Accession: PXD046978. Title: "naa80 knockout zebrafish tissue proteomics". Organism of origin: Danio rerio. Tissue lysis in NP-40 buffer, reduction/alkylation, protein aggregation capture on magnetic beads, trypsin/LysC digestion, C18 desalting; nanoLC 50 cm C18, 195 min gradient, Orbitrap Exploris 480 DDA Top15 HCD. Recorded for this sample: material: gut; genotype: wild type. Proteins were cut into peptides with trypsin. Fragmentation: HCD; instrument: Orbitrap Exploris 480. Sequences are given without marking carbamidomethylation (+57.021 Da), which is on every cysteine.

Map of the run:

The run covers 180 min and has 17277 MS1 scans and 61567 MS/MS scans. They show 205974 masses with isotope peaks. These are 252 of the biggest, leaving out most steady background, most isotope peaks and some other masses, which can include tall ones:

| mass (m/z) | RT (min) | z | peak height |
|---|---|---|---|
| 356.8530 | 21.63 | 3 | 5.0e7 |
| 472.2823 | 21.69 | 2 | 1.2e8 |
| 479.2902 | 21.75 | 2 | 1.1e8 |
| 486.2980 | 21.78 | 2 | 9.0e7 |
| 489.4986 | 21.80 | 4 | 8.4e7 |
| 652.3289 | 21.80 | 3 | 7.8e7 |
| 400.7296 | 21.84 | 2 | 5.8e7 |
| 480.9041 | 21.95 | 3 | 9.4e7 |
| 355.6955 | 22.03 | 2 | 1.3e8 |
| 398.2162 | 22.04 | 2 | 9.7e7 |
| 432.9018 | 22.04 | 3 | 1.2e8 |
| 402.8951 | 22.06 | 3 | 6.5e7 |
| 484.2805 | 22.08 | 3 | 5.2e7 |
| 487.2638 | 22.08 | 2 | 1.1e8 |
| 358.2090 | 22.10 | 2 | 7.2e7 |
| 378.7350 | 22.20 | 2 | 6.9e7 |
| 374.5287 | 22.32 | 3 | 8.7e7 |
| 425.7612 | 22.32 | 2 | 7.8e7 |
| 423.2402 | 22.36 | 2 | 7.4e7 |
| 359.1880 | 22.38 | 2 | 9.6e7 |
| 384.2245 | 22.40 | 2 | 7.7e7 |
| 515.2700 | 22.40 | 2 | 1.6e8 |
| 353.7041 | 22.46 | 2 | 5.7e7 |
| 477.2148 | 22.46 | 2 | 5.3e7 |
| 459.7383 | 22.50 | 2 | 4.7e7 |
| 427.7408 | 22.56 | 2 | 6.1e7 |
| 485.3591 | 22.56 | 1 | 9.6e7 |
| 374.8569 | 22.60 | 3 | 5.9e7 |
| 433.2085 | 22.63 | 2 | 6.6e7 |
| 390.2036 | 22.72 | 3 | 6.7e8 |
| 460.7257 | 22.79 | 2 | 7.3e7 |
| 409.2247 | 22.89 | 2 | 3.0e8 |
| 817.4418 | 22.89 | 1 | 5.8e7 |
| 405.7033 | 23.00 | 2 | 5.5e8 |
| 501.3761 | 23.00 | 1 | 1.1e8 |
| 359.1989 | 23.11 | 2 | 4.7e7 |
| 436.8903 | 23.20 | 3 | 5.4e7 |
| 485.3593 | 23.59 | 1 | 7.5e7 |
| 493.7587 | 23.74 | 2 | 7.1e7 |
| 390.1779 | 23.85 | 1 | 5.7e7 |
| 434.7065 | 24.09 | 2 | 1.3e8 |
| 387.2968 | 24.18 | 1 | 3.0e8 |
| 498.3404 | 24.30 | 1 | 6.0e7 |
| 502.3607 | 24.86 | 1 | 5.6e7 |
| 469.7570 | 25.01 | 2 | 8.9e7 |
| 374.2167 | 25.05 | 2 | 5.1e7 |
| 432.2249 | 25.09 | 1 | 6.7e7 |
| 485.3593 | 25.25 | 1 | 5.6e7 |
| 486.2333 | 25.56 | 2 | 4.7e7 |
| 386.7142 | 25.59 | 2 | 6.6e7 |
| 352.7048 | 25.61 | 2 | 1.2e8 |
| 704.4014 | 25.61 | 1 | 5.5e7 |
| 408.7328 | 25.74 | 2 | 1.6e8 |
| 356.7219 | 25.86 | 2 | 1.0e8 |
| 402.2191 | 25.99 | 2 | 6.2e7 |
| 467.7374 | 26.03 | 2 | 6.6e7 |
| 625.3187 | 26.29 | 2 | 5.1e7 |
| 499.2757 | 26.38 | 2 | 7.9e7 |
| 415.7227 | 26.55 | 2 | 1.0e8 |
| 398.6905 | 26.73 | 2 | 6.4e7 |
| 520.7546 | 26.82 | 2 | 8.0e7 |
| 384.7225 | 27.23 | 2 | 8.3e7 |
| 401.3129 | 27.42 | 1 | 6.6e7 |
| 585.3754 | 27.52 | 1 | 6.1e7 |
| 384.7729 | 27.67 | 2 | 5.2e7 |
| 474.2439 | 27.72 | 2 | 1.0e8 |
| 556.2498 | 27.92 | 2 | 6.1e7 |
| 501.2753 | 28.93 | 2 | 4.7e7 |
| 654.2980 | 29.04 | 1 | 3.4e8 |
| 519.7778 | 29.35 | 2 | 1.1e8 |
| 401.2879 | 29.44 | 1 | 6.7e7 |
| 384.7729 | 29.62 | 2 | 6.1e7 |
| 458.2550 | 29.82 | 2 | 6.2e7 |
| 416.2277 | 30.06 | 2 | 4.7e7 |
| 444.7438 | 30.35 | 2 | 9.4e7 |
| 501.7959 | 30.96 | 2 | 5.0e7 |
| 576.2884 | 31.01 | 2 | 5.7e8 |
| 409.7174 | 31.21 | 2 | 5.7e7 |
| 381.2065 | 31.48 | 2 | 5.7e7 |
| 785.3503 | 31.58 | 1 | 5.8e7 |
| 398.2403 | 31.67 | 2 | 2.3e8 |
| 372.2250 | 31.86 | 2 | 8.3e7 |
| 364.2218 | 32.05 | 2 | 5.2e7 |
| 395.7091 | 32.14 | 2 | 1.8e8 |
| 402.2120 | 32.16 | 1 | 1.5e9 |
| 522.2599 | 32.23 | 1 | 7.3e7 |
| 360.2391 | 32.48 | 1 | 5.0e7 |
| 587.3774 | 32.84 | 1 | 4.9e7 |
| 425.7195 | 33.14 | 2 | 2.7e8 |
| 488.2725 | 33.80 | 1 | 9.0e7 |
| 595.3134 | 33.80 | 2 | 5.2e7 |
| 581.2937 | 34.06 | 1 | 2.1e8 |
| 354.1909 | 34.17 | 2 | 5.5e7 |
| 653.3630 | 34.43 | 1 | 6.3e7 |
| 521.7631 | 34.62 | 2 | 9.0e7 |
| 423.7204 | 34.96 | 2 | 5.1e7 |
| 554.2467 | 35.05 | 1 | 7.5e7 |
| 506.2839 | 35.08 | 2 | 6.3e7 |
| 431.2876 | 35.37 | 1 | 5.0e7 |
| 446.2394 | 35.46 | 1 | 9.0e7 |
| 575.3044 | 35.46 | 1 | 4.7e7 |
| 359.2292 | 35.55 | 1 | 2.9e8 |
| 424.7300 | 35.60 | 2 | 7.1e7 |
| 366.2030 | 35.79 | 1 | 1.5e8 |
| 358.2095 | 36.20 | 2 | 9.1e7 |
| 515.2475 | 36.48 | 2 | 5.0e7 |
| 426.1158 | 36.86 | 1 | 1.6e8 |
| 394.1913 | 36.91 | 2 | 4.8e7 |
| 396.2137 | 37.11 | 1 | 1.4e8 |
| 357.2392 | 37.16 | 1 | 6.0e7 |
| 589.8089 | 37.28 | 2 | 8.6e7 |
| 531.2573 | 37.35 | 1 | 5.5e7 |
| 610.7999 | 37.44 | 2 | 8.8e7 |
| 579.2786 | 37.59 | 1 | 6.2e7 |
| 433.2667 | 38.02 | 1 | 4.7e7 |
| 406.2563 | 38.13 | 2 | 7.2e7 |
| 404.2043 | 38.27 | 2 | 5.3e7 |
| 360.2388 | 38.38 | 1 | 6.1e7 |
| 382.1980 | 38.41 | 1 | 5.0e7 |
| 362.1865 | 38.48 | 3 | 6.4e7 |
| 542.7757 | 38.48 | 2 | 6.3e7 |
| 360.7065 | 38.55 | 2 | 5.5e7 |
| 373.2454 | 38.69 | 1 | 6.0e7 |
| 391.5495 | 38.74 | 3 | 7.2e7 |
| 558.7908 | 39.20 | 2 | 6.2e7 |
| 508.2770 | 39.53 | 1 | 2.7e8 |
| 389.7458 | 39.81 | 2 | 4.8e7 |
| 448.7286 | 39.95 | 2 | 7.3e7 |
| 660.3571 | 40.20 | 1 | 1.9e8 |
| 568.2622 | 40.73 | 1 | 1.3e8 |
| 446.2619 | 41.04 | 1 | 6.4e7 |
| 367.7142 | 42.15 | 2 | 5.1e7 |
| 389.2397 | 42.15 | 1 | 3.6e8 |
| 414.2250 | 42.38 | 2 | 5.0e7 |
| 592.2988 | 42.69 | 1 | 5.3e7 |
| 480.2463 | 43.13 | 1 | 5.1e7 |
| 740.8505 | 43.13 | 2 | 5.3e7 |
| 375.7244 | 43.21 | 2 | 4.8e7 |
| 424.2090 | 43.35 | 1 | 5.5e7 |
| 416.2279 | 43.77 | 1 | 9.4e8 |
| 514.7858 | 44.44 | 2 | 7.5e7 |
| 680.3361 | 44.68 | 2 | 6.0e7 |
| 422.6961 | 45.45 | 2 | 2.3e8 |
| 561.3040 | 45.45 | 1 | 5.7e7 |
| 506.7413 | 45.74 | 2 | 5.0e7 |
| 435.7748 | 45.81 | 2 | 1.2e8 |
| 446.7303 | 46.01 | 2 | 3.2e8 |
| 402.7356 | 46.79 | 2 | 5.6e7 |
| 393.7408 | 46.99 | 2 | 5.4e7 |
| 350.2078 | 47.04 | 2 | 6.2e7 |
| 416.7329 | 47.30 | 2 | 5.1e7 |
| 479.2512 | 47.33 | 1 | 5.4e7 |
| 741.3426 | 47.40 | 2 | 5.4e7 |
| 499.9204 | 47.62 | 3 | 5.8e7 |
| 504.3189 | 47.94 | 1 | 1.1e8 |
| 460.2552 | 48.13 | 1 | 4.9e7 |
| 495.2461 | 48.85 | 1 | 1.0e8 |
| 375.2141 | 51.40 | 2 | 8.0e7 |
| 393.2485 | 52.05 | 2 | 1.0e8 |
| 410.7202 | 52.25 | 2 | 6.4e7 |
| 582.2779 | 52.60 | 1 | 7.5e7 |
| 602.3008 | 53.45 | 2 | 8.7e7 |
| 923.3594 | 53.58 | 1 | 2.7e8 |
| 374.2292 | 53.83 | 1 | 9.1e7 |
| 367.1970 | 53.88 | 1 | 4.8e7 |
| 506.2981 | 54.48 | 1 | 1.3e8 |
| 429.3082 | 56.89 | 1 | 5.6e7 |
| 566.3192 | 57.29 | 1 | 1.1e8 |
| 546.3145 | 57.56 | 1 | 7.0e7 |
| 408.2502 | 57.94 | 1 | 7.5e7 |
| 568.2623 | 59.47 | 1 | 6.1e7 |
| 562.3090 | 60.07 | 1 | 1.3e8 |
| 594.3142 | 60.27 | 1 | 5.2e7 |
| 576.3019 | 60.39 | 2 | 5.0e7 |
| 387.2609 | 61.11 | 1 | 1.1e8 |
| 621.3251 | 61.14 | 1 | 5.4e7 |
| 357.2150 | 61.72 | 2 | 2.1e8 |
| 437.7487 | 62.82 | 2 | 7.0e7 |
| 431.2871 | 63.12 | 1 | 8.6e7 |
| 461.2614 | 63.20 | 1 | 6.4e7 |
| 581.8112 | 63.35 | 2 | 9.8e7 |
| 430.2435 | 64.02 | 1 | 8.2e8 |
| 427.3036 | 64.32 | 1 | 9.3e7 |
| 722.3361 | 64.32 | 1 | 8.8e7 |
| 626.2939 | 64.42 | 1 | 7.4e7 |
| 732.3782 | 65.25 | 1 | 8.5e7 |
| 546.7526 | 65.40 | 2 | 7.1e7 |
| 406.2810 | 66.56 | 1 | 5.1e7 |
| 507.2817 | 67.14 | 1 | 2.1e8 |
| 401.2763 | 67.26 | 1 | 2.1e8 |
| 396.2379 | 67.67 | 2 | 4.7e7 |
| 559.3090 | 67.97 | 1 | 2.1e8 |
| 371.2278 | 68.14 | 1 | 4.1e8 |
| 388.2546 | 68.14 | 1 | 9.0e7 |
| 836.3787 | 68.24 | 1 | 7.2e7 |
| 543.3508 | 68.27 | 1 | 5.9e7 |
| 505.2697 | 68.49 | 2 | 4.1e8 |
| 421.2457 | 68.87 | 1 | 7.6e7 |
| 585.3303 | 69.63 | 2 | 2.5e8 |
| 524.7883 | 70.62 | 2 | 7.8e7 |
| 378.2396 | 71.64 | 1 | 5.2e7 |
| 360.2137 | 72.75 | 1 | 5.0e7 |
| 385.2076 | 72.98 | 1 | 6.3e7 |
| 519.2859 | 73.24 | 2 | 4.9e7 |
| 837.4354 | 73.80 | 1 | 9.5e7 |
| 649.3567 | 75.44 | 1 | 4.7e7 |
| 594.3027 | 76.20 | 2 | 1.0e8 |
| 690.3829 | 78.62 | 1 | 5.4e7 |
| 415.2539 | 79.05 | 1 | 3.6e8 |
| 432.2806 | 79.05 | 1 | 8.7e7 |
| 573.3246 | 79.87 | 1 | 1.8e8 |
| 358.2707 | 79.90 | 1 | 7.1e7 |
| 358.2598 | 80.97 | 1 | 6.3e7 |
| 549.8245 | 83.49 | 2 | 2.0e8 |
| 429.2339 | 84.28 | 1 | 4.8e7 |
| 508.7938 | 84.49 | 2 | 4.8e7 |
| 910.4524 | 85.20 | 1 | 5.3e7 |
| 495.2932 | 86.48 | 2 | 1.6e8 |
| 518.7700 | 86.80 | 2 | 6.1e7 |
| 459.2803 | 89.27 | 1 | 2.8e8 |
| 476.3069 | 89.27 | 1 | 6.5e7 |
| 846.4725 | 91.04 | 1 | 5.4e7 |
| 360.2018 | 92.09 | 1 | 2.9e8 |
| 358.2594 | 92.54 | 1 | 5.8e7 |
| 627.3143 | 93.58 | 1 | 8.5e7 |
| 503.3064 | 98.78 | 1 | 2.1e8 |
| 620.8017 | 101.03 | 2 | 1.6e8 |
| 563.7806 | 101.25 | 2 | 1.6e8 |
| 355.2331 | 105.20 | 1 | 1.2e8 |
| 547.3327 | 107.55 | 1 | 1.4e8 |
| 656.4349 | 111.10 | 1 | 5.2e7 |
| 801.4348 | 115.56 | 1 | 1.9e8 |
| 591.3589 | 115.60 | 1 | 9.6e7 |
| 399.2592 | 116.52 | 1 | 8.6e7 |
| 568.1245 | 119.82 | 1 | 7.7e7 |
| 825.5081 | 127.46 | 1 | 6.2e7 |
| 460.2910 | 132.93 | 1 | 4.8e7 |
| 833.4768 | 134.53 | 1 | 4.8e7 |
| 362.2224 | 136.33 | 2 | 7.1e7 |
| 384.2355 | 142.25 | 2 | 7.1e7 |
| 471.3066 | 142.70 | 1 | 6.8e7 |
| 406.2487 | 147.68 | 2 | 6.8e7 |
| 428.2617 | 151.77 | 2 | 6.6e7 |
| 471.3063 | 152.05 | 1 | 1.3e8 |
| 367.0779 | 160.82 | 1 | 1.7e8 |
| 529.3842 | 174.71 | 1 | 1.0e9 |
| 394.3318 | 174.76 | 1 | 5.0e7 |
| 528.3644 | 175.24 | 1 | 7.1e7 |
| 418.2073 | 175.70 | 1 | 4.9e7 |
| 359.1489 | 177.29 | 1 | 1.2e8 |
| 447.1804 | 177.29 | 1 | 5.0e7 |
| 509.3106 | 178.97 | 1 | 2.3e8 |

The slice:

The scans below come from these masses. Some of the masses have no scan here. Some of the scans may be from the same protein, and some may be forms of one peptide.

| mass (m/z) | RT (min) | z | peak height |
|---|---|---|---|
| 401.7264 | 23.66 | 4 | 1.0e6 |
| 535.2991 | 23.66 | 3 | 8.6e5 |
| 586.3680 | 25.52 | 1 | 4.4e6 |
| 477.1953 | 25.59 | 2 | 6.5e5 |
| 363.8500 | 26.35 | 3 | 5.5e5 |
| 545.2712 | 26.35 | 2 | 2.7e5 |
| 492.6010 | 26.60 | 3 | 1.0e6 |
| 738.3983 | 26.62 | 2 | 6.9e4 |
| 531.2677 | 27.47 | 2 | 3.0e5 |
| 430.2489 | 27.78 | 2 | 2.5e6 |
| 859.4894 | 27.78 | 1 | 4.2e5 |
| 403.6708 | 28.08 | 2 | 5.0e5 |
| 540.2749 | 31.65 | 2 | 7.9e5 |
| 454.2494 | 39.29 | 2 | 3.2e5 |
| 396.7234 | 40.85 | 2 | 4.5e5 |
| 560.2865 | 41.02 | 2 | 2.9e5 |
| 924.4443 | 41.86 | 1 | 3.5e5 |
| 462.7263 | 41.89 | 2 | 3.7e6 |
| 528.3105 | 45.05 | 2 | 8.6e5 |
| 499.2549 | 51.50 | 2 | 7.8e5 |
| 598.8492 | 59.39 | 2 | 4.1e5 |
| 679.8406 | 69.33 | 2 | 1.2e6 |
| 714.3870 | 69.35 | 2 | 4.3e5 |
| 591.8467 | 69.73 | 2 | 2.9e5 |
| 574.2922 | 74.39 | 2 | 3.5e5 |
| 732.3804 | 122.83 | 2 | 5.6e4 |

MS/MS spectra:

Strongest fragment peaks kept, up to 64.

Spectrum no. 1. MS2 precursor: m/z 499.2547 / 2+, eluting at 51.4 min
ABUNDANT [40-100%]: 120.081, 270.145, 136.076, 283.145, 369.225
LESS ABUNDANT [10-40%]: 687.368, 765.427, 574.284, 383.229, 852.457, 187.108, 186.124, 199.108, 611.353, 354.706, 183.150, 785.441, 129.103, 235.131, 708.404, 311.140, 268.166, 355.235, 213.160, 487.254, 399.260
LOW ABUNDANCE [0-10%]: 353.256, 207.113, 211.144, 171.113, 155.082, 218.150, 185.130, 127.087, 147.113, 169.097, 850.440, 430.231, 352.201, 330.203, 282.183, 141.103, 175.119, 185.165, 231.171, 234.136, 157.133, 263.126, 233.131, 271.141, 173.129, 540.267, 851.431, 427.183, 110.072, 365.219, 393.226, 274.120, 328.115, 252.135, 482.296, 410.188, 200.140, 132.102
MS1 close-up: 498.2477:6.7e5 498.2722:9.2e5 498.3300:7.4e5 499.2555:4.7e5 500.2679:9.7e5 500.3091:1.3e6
Identified fragments:
147.113: y1
218.150: y2
430.231: y4
487.254: y5
574.284: y6
687.368: y7
850.440: y8
311.140: b2
129.103: y1-H2O
200.140: y2-H2O
283.145: a2
120.081: immonium F
136.076: immonium Y
Putative peptide: FYLSGPDAK (prob. 99%)
From: Sarcosine dehydrogenase, mitochondrial isoform X1 (sardh, A0AC58GJ37)

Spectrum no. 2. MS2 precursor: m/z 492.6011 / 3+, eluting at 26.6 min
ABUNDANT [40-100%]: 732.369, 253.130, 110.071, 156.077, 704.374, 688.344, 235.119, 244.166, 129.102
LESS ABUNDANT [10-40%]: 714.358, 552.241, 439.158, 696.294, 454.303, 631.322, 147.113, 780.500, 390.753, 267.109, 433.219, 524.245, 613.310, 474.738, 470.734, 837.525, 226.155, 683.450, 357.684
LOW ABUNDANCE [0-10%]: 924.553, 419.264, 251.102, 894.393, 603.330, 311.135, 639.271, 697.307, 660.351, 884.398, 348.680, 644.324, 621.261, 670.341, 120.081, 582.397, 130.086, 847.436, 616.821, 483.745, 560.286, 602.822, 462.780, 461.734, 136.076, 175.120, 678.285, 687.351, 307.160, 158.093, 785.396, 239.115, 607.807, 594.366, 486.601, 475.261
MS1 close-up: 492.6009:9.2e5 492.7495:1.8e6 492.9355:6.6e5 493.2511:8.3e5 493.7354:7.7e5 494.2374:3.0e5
Identified fragments:
147.113: y1
244.166: y2
454.303: y4
582.397: y5
683.450: y6
780.500: y7
390.753: y7^2+
837.525: y8
419.264: y8^2+
924.553: y9
462.780: y9^2+
267.109: b2
439.158: b4
552.241: b5
639.271: b6
696.294: b7
894.393: b9
616.821: b12^2+
129.102: y1-H2O
130.086: y1-NH3
226.155: y2-H2O
621.261: b6-H2O
311.135: b6-H2O^2+
678.285: b7-H2O
607.807: b12-H2O^2+
239.115: a2
524.245: a5
486.601: p-H2O^3+
110.071: immonium H
Putative peptide: HEDGLSGPTKPLPK (prob. 99%)
From: Sarcosine dehydrogenase, mitochondrial isoform X1 (sardh, A0AC58GJ37)

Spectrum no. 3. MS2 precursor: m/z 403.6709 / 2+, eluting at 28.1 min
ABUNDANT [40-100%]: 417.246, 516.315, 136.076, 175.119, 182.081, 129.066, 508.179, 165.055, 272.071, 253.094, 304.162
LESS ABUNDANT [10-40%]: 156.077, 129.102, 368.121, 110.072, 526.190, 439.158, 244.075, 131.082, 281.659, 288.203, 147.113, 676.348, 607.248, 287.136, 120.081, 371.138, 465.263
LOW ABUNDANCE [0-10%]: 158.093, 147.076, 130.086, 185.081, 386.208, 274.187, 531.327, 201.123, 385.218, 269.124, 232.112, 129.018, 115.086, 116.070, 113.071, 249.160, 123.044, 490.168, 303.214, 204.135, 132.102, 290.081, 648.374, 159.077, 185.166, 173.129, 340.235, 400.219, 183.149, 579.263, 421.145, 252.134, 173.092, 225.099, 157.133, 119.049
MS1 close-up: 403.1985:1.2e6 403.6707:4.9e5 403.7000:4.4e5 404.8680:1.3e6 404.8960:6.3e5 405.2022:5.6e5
Identified fragments:
182.081: y1
253.094: b2
368.121: b3
439.158: b4
526.190: b5
421.145: b4-H2O
508.179: b5-H2O
607.248: b6-H2O
225.099: a2
110.072: immonium H
136.076: immonium Y
Putative peptide: DHDASVY (prob. 98%)
From: Sarcosine dehydrogenase, mitochondrial isoform X1 (sardh, A0AC58GJ37)

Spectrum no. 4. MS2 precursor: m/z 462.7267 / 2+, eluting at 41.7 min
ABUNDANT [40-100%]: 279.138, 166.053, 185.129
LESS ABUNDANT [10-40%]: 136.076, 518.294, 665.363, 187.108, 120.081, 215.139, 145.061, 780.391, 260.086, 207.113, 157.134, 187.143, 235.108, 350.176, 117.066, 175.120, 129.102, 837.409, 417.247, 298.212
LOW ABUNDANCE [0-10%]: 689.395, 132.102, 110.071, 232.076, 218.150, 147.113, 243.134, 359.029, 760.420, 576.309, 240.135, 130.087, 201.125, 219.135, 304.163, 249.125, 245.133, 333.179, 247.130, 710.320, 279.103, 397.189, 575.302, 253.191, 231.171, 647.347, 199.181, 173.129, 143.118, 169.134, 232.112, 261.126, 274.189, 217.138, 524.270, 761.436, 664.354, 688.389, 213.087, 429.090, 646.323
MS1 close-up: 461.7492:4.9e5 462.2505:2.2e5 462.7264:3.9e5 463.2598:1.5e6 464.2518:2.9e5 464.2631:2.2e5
Identified fragments:
175.120: y1
304.163: y2
417.247: y3
518.294: y4
665.363: y5
780.391: y6
837.409: y7
145.061: b2
260.086: b3
647.347: y5-H2O
117.066: a2
120.081: immonium F
Putative peptide: SGDFTLER (prob. 99%)
From: Sarcosine dehydrogenase, mitochondrial isoform X1 (sardh, A0AC58GJ37)

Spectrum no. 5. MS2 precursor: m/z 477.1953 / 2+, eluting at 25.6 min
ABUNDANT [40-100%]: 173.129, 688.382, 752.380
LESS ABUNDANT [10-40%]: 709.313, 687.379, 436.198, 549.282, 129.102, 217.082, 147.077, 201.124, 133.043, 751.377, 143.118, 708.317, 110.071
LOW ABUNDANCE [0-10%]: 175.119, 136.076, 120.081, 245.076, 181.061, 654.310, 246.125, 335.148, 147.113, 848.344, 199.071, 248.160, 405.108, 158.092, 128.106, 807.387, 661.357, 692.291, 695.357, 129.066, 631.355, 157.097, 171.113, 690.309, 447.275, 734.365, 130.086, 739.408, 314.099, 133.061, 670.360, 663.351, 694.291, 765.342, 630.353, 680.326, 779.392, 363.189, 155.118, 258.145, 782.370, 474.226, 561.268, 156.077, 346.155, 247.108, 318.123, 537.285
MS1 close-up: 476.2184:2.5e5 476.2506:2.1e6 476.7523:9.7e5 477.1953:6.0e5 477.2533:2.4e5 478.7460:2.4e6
Identified fragments:
175.119: y1
335.148: y2
436.198: y3
549.282: y4
709.313: y5
245.076: b2
405.108: b3
158.092: y1-NH3
318.123: y2-NH3
692.291: y5-NH3
346.155: y5-H2O^2+
217.082: a2
133.043: immonium C(cam)
Putative peptide: DECLTCR (prob. 99%)
From: Sarcosine dehydrogenase, mitochondrial isoform X1 (sardh, A0AC58GJ37)

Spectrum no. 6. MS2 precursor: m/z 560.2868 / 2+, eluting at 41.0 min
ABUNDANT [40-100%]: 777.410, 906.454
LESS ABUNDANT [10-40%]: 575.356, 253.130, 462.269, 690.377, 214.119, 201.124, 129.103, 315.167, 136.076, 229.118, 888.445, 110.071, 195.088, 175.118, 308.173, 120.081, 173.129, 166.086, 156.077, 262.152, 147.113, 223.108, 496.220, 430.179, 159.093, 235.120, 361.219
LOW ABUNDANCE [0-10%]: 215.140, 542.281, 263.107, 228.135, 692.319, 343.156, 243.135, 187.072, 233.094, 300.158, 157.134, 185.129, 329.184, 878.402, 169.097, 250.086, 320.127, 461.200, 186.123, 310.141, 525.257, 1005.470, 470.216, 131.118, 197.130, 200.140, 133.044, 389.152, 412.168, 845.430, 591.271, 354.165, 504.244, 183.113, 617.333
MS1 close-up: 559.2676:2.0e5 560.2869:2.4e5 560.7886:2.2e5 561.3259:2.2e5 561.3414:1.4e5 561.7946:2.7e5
Identified fragments:
175.118: y1
262.152: y2
361.219: y3
462.269: y4
575.356: y5
690.377: y6
777.410: y7
906.454: y8
214.119: b3
343.156: b4
888.445: y8-H2O
186.123: a3
315.167: a4
173.129: int TV-CO
183.113: int TV-H2O
197.130: int LT-H2O
201.124: int TV
215.140: int LT
229.118: int VE
Putative peptide: GGVESDLTVSR (prob. 99%)
From: Sarcosine dehydrogenase, mitochondrial isoform X1 (sardh, A0AC58GJ37)

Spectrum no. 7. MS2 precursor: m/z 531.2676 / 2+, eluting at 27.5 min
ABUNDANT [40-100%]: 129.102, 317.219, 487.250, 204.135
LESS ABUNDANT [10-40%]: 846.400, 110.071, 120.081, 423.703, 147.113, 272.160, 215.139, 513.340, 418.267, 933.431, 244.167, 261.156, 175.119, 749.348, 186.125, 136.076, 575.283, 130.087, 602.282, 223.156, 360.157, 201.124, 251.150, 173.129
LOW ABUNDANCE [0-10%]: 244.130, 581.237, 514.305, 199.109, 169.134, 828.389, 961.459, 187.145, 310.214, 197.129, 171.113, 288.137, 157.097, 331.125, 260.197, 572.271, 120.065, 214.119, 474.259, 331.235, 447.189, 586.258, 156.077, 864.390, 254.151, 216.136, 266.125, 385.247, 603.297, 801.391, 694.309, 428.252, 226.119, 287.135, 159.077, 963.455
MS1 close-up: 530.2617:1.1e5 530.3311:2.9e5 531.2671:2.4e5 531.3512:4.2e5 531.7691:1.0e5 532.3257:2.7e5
Identified fragments:
147.113: y1
261.156: y2
487.250: y4
244.130: y4^2+
602.282: y5
749.348: y6
846.400: y7
423.703: y7^2+
933.431: y8
216.136: b2
575.283: b5
129.102: y1-H2O
130.087: y1-NH3
828.389: y7-H2O
199.109: b2-NH3
360.157: int PFD
447.189: int SPFD
120.081: immonium F
Putative peptide: KSPFDPENK (prob. 99%)
From: Sarcosine dehydrogenase, mitochondrial isoform X1 (sardh, A0AC58GJ37)

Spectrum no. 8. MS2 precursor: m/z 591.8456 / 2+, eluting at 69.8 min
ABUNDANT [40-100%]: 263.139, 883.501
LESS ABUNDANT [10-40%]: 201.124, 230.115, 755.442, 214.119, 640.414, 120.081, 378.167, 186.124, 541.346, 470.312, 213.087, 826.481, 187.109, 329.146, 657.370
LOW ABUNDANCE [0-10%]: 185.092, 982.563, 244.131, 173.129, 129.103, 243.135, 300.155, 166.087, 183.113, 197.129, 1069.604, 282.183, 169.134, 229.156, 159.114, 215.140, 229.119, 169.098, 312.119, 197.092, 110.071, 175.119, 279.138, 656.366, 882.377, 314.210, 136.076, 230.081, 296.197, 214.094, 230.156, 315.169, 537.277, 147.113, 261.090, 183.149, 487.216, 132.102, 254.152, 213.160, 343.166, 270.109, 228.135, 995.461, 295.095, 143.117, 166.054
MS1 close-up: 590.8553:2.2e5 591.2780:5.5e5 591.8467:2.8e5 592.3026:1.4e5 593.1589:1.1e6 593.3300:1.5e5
Identified fragments:
175.119: y1
470.312: y4
541.346: y5
640.414: y6
755.442: y7
826.481: y8
883.501: y9
982.563: y10
1069.604: y11
201.124: b2
183.113: b2-H2O
282.183: b3-H2O
173.129: a2
228.135: int VGA
244.131: int SVG
296.197: int PVV
315.169: int SVGA
Putative peptide: LSVGADVAPVVR (prob. 99%)
From: Alpha-2-macroglobulin (a2m2h, A0A8M1QLT2)

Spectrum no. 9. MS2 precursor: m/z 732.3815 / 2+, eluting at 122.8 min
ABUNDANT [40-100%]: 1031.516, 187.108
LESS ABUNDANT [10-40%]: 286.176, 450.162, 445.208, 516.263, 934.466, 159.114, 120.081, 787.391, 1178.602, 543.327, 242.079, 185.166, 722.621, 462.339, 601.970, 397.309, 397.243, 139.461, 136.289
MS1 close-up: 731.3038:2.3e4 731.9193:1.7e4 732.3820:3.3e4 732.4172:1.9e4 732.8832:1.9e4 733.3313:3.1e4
Identified fragments:
543.327: y5
787.391: y7
934.466: y8
1031.516: y9
516.263: y9^2+
187.108: b2
286.176: b3
159.114: a2
120.081: immonium F
Putative peptide: SVVFPFDEPLASR (prob. 99%)
From: Sarcosine dehydrogenase, mitochondrial isoform X1 (sardh, A0AC58GJ37)

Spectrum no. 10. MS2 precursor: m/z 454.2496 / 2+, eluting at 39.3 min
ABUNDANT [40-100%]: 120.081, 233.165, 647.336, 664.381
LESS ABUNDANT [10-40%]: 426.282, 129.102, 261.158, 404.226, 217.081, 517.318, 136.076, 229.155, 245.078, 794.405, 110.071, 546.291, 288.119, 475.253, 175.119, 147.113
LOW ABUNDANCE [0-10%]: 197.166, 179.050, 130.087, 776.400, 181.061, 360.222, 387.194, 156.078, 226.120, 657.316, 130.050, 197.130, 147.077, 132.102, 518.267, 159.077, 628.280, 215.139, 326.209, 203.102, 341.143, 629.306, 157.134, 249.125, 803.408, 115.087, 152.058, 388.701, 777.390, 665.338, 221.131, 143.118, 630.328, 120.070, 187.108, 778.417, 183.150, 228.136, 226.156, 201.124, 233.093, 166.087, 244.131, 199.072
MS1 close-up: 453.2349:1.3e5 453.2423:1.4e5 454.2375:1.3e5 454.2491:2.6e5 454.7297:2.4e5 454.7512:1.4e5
Identified fragments:
147.113: y1
360.222: y3
475.253: y4
546.291: y5
794.405: y7
261.158: b2
647.336: b6
129.102: y1-H2O
130.087: y1-NH3
244.131: y2-NH3
776.400: y7-H2O
777.390: y7-NH3
388.701: y7-H2O^2+
233.165: a2
288.119: int TAD
120.081: immonium F
Putative peptide: LFTADVNK (prob. 99%)
From: Sarcosine dehydrogenase, mitochondrial isoform X1 (sardh, A0AC58GJ37)

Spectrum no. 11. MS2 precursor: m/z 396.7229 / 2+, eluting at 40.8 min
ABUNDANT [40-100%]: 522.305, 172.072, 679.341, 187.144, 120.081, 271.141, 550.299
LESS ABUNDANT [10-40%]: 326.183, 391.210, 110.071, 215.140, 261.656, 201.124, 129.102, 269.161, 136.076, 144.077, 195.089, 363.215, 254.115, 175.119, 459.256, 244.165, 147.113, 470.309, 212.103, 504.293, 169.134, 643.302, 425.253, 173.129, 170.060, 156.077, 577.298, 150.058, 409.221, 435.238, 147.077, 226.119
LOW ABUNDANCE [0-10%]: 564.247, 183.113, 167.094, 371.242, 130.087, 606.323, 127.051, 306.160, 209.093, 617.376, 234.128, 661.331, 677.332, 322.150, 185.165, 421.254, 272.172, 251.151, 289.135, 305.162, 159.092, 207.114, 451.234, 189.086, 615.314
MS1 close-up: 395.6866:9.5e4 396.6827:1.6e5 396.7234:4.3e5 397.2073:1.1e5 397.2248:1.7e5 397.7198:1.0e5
Identified fragments:
269.161: y2
326.183: y3
425.253: y4
522.305: y5
261.656: y5^2+
172.072: b2
271.141: b3
251.151: y2-H2O
254.115: b3-NH3
144.077: a2
391.210: int PVGH
110.071: immonium H
Putative peptide: NGVPVGHL (prob. 99%)
From: Sarcosine dehydrogenase, mitochondrial isoform X1 (sardh, A0AC58GJ37)

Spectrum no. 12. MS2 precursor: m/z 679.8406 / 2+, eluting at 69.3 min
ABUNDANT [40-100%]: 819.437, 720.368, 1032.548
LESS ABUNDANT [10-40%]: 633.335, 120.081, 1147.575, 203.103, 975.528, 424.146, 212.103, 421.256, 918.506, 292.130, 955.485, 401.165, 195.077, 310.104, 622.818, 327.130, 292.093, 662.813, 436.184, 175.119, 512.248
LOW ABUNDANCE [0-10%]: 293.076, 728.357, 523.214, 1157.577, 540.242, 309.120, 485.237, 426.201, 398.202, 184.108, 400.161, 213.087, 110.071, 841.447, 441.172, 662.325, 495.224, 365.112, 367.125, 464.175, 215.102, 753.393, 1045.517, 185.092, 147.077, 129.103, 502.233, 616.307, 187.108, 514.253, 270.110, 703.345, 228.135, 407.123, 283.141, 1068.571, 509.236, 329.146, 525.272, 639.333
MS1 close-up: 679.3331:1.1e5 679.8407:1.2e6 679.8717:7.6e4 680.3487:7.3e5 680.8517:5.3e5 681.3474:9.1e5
Identified fragments:
175.119: y1
421.256: y3
633.335: y5
720.368: y6
819.437: y7
918.506: y8
975.528: y9
1032.548: y10
1147.575: y11
622.818: y12^2+
212.103: b2
327.130: b3
441.172: b5
540.242: b6
616.307: y5-NH3
703.345: y6-NH3
195.077: b2-NH3
309.120: b3-H2O
310.104: b3-NH3
367.125: b4-NH3
424.146: b5-NH3
523.214: b6-NH3
184.108: a2
512.248: a6
185.092: int SP
187.108: int VS
213.087: int PD
270.110: int PDG
329.146: int DGGV
426.201: int PDGGV
120.081: immonium F
Putative peptide: NPDGGVVSPDFVR (prob. 99%)
From: Sarcosine dehydrogenase, mitochondrial isoform X1 (sardh, A0AC58GJ37)

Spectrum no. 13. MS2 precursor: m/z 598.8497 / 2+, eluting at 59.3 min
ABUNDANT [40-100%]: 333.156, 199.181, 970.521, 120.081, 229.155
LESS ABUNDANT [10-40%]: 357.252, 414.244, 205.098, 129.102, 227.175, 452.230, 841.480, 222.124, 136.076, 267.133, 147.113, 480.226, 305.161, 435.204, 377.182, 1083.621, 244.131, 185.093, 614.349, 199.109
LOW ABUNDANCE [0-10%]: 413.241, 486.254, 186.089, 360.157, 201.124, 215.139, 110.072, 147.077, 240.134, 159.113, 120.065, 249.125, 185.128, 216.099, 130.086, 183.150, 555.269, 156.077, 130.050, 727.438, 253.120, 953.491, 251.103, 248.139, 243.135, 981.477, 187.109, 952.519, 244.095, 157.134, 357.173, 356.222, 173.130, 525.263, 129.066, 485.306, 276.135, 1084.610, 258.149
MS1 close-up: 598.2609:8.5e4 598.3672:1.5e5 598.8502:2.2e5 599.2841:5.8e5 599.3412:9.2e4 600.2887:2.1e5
Identified fragments:
147.113: y1
357.252: y3
485.306: y4
614.349: y5
727.438: y6
841.480: y7
970.521: y8
1083.621: y9
227.175: b2
356.222: b3
129.102: y1-H2O
130.086: y1-NH3
952.519: y8-H2O
953.491: y8-NH3
199.181: a2
Putative peptide: IIENIEQPIK (prob. 80%); IIENIEQPLK (prob. 15%)
From: Alpha-2-macroglobulin (a2m2h, A0A8M1QLT2)

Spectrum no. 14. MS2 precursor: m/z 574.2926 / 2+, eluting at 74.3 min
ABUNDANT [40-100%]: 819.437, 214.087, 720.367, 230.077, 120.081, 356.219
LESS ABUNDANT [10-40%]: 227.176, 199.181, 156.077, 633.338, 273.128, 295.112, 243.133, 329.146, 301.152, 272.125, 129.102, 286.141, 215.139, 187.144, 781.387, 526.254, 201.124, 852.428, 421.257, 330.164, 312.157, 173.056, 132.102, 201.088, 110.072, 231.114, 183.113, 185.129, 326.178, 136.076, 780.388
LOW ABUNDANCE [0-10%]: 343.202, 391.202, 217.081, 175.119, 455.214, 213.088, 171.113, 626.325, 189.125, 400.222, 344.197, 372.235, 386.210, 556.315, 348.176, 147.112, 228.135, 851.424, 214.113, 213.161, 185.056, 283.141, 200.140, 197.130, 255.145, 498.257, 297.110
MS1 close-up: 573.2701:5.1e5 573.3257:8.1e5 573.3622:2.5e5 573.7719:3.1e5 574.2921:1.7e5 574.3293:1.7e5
Relative to scan 12, the neutral mass is about 211.10 Da lighter. The peaks in common include scan 12's y1, y3, y5, y6 and y7. Moved by the same mass: scan 12's b5 to 230.077 (b3 here), b6 to 329.146 (b4 here).
Identified fragments:
175.119: y1
421.257: y3
633.338: y5
720.367: y6
819.437: y7
173.056: b2
230.077: b3
329.146: b4
301.152: a4
120.081: immonium F
Putative peptide: DGGVVSPDFVR (prob. 99%)
From: Sarcosine dehydrogenase, mitochondrial isoform X1 (sardh, A0AC58GJ37)

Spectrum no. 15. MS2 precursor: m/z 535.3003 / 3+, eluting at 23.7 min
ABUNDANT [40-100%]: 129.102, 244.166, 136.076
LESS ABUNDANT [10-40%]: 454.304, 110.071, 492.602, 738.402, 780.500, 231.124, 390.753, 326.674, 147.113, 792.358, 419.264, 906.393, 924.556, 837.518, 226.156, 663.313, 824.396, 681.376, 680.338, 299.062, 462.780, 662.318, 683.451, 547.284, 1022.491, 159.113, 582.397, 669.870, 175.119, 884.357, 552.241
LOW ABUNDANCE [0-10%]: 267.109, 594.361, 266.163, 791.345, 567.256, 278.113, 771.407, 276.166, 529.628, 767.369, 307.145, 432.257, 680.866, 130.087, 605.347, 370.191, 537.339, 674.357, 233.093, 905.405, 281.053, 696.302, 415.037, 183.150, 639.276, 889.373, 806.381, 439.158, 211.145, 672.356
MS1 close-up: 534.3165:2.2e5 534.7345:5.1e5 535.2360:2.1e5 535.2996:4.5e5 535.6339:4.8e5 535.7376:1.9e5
Compared with scan 2, the neutral mass is about 128.10 Da heavier. Recurring here: that scan's y5, y6, y7, y7^2+, y8, y8^2+, y9 and y9^2+. Moved by the same mass: that scan's b4 to 567.256 (b5 here), b5 to 680.338 (b6 here), b6 to 767.369 (b7 here), b7 to 824.396 (b8 here), b9 to 1022.491 (b10 here).
Identified fragments:
147.113: y1
244.166: y2
454.304: y4
582.397: y5
683.451: y6
780.500: y7
390.753: y7^2+
837.518: y8
419.264: y8^2+
924.556: y9
462.780: y9^2+
605.347: y12^2+
669.870: y13^2+
738.402: y14^2+
492.602: y14^3+
266.163: b2
567.256: b5
680.338: b6
767.369: b7
824.396: b8
1022.491: b10
680.866: b13^2+
129.102: y1-H2O
130.087: y1-NH3
226.156: y2-H2O
663.313: b6-NH3
806.381: b8-H2O
672.356: b13-NH3^2+
529.628: p-NH3^3+
183.150: int PL-CO
211.145: int PL
267.109: int HE
439.158: int HEDG
537.339: int PTKPL
110.071: immonium H
Putative peptide: KHEDGLSGPTKPLPK (prob. 99%)
From: Sarcosine dehydrogenase, mitochondrial isoform X1 (sardh, A0AC58GJ37)

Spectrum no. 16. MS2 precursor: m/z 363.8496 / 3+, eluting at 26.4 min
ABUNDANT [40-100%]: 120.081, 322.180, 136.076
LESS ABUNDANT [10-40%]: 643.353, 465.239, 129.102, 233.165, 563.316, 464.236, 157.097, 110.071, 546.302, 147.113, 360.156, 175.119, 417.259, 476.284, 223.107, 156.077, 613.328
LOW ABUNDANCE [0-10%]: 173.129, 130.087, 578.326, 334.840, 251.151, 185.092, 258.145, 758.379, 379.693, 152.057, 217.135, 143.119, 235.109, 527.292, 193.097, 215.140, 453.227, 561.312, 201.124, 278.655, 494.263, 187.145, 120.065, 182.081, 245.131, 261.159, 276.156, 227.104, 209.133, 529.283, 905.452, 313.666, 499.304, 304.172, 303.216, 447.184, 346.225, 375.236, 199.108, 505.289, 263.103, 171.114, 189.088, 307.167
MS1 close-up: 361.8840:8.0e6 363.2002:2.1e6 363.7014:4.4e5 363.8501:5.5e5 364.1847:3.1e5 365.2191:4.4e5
Identified fragments:
175.119: y1
303.216: y2
417.259: y3
209.133: y3^2+
546.302: y4
643.353: y5
322.180: y5^2+
758.379: y6
379.693: y6^2+
905.452: y7
453.227: y7^2+
334.840: y8^3+
185.092: b2
447.184: b4
313.666: y5-NH3^2+
157.097: a2
360.156: int PFD
120.081: immonium F
Putative peptide: SPFDPENKR (prob. 99%)
From: Sarcosine dehydrogenase, mitochondrial isoform X1 (sardh, A0AC58GJ37)

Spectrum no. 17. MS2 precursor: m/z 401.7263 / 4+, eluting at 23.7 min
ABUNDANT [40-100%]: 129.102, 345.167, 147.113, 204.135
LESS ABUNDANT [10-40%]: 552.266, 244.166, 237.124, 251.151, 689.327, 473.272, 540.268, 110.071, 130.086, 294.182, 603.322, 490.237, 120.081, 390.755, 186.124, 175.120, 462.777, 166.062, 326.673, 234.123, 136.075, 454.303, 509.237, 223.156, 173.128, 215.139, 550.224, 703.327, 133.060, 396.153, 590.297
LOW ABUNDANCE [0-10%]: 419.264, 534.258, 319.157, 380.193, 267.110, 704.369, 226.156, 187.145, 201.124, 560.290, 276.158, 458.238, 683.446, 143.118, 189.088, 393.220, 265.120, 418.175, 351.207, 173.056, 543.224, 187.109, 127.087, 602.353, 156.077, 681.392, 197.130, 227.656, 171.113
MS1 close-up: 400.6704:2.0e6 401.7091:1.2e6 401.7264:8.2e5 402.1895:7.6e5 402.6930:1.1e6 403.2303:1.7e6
The same neutral mass as scan 15, at another charge and at about the same time. Recurring here: that scan's y1, y2, y4, y6, y7^2+, y8^2+ and y9^2+.
Identified fragments:
147.113: y1
244.166: y2
454.303: y4
227.656: y4^2+
683.446: y6
390.755: y7^2+
419.264: y8^2+
462.777: y9^2+
129.102: y1-H2O
130.086: y1-NH3
226.156: y2-H2O
550.224: b5-NH3
110.071: immonium H
Putative peptide: KHEDGLSGPTKPLPK (prob. 99%)
From: Sarcosine dehydrogenase, mitochondrial isoform X1 (sardh, A0AC58GJ37)

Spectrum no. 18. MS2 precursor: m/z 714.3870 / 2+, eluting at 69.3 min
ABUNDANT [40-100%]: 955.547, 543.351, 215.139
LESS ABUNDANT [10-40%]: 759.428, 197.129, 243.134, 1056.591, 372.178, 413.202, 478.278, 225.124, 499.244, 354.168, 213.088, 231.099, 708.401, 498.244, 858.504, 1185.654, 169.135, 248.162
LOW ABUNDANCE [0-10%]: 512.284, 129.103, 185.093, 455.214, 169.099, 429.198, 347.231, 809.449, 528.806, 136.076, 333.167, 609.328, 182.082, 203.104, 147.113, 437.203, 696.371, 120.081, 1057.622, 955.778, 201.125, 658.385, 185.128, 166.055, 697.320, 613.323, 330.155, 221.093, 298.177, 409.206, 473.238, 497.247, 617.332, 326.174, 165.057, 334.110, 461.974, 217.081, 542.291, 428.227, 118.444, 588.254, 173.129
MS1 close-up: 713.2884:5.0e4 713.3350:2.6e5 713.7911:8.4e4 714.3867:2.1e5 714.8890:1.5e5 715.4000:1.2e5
Identified fragments:
147.113: y1
248.162: y2
347.231: y3
543.351: y5
658.385: y6
759.428: y7
858.504: y8
955.547: y9
478.278: y9^2+
1056.591: y10
528.806: y10^2+
1185.654: y11
243.134: b2
372.178: b3
129.103: y1-H2O
225.124: b2-H2O
354.168: b3-H2O
455.214: b4-H2O
215.139: a2
169.135: int PV-CO
173.129: int VT-CO
185.093: int DP-CO
197.129: int PV
201.125: int VT
203.104: int ET-CO
213.088: int DP
217.081: int TD
231.099: int ET
298.177: int TPV
413.202: int PVTD
609.328: int PVTDPV
Putative peptide: ELETPVTDPVVTK (prob. 99%)
From: Alpha-2-macroglobulin (a2m2h, A0A8M1QLT2)

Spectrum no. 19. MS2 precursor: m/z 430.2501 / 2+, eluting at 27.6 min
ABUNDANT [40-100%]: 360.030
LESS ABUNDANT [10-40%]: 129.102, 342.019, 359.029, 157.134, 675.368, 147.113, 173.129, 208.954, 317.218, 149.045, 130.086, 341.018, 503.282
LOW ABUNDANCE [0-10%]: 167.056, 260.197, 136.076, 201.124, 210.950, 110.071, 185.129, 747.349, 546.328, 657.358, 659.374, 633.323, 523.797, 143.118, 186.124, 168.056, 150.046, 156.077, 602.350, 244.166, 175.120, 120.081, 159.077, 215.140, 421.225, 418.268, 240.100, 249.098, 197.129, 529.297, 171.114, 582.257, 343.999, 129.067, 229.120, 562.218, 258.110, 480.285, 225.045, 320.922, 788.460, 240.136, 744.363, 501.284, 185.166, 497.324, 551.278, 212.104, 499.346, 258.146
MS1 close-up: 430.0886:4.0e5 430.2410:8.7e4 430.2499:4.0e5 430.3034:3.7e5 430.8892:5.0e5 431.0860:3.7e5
Identified fragments:
147.113: y1
260.197: y2
317.218: y3
418.268: y4
546.328: y5
675.368: y6
788.460: y7
185.129: b2
129.102: y1-H2O
130.086: y1-NH3
201.124: y4-NH3^2+
529.297: y5-NH3
657.358: y6-H2O
157.134: a2
Putative peptide: ALEQTGIK (prob. 99%)
From: Sarcosine dehydrogenase, mitochondrial isoform X1 (sardh, A0AC58GJ37)

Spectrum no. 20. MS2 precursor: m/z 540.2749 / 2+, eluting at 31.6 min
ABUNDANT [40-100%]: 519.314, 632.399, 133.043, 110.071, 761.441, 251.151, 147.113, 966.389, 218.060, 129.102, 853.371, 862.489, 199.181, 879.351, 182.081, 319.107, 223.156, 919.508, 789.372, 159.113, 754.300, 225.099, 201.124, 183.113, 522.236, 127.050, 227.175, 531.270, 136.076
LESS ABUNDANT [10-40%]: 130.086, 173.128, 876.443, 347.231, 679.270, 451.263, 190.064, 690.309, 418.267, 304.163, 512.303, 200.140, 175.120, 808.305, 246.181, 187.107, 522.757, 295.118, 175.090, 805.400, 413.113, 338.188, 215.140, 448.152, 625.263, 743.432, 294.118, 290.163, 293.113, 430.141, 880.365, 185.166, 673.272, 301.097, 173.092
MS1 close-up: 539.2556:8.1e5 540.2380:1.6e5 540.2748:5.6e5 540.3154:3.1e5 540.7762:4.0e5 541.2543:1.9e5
Identified fragments:
147.113: y1
246.181: y2
347.231: y3
418.267: y4
519.314: y5
632.399: y6
761.441: y7
862.489: y8
919.508: y9
218.060: b2
319.107: b3
448.152: b4
129.102: y1-H2O
130.086: y1-NH3
743.432: y7-H2O
301.097: b3-H2O
430.141: b4-H2O
133.043: a1
190.064: a2
531.270: p-H2O^2+
Putative peptide: CGTEITATVK (prob. 99%)
From: Alpha-2-macroglobulin (a2m2h, A0A8M1QLT2)

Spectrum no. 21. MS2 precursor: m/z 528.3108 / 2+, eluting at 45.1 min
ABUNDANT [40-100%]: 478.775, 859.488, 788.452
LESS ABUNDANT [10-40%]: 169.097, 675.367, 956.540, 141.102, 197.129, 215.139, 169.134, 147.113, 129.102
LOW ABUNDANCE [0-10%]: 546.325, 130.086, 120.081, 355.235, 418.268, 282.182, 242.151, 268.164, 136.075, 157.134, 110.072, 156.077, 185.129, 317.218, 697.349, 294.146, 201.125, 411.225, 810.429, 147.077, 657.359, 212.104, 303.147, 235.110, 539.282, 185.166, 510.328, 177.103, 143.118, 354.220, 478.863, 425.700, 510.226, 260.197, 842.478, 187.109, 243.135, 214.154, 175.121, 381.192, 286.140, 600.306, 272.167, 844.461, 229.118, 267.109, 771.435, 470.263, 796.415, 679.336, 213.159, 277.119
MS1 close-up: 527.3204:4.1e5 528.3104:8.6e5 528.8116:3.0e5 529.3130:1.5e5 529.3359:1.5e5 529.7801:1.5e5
Compared with scan 19, the neutral mass is about 196.12 Da heavier. Recurring here: that scan's y1, y2, y3, y4, y5, y6 and y7.
Identified fragments:
147.113: y1
260.197: y2
317.218: y3
418.268: y4
546.325: y5
675.367: y6
788.452: y7
859.488: y8
956.540: y9
478.775: y9^2+
197.129: b2
268.164: b3
796.415: b8
129.102: y1-H2O
130.086: y1-NH3
657.359: y6-H2O
470.263: y9-NH3^2+
169.134: a2
141.102: int PA-CO
157.134: int AL-CO
169.097: int PA
185.129: int AL
215.139: int LE-CO
243.135: int LE
282.182: int PAL
411.225: int PALE
539.282: int PALEQ
Putative peptide: VPALEQTGIK (prob. 99%)
From: Sarcosine dehydrogenase, mitochondrial isoform X1 (sardh, A0AC58GJ37)

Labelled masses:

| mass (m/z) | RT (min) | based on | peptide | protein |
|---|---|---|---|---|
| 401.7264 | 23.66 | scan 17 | KHEDGLSGPTKPLPK | sardh |
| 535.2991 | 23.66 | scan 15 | KHEDGLSGPTKPLPK | sardh |
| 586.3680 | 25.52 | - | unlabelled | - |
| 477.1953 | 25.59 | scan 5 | DECLTCR | sardh |
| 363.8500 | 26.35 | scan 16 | SPFDPENKR | sardh |
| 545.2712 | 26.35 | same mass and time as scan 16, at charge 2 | SPFDPENKR | sardh |
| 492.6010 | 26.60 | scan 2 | HEDGLSGPTKPLPK | sardh |
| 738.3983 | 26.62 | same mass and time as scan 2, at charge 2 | HEDGLSGPTKPLPK | sardh |
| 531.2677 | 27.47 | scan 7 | KSPFDPENK | sardh |
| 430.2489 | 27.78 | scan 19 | ALEQTGIK | sardh |
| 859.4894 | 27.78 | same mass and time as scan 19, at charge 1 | ALEQTGIK | sardh |
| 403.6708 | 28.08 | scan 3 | DHDASVY | sardh |
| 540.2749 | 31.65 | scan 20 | CGTEITATVK | a2m2h |
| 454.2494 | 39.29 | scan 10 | LFTADVNK | sardh |
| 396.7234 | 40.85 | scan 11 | NGVPVGHL | sardh |
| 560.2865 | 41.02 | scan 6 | GGVESDLTVSR | sardh |
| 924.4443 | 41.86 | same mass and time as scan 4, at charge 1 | SGDFTLER | sardh |
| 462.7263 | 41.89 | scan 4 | SGDFTLER | sardh |
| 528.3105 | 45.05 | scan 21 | VPALEQTGIK | sardh |
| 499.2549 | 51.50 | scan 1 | FYLSGPDAK | sardh |
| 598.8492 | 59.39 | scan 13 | IIENIEQPIK (I or L uncertain) | a2m2h |
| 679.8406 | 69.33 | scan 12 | NPDGGVVSPDFVR | sardh |
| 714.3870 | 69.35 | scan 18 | ELETPVTDPVVTK | a2m2h |
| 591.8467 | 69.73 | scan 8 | LSVGADVAPVVR | a2m2h |
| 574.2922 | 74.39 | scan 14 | DGGVVSPDFVR | sardh |
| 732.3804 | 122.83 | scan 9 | SVVFPFDEPLASR | sardh |

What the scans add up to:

- Scans 1, 2, 3, 4, 5, 6, 7, 9, 10, 11, 12, 14, 15, 16, 17, 19 and 21: 16 peptides of Sarcosine dehydrogenase, mitochondrial isoform X1 (sardh, A0AC58GJ37). These scans cover residues 48-62, 309-315, 365-374, 466-478, 556-562, 576-584, 590-597, 612-622, 842-849, 869-889 and 901-910 of its 924 residues.
- Scans 8, 13, 18 and 20: 4 peptides of Alpha-2-macroglobulin (a2m2h, A0A8M1QLT2). These scans cover residues 463-482, 532-543 and 1095-1107 of its 1442 residues.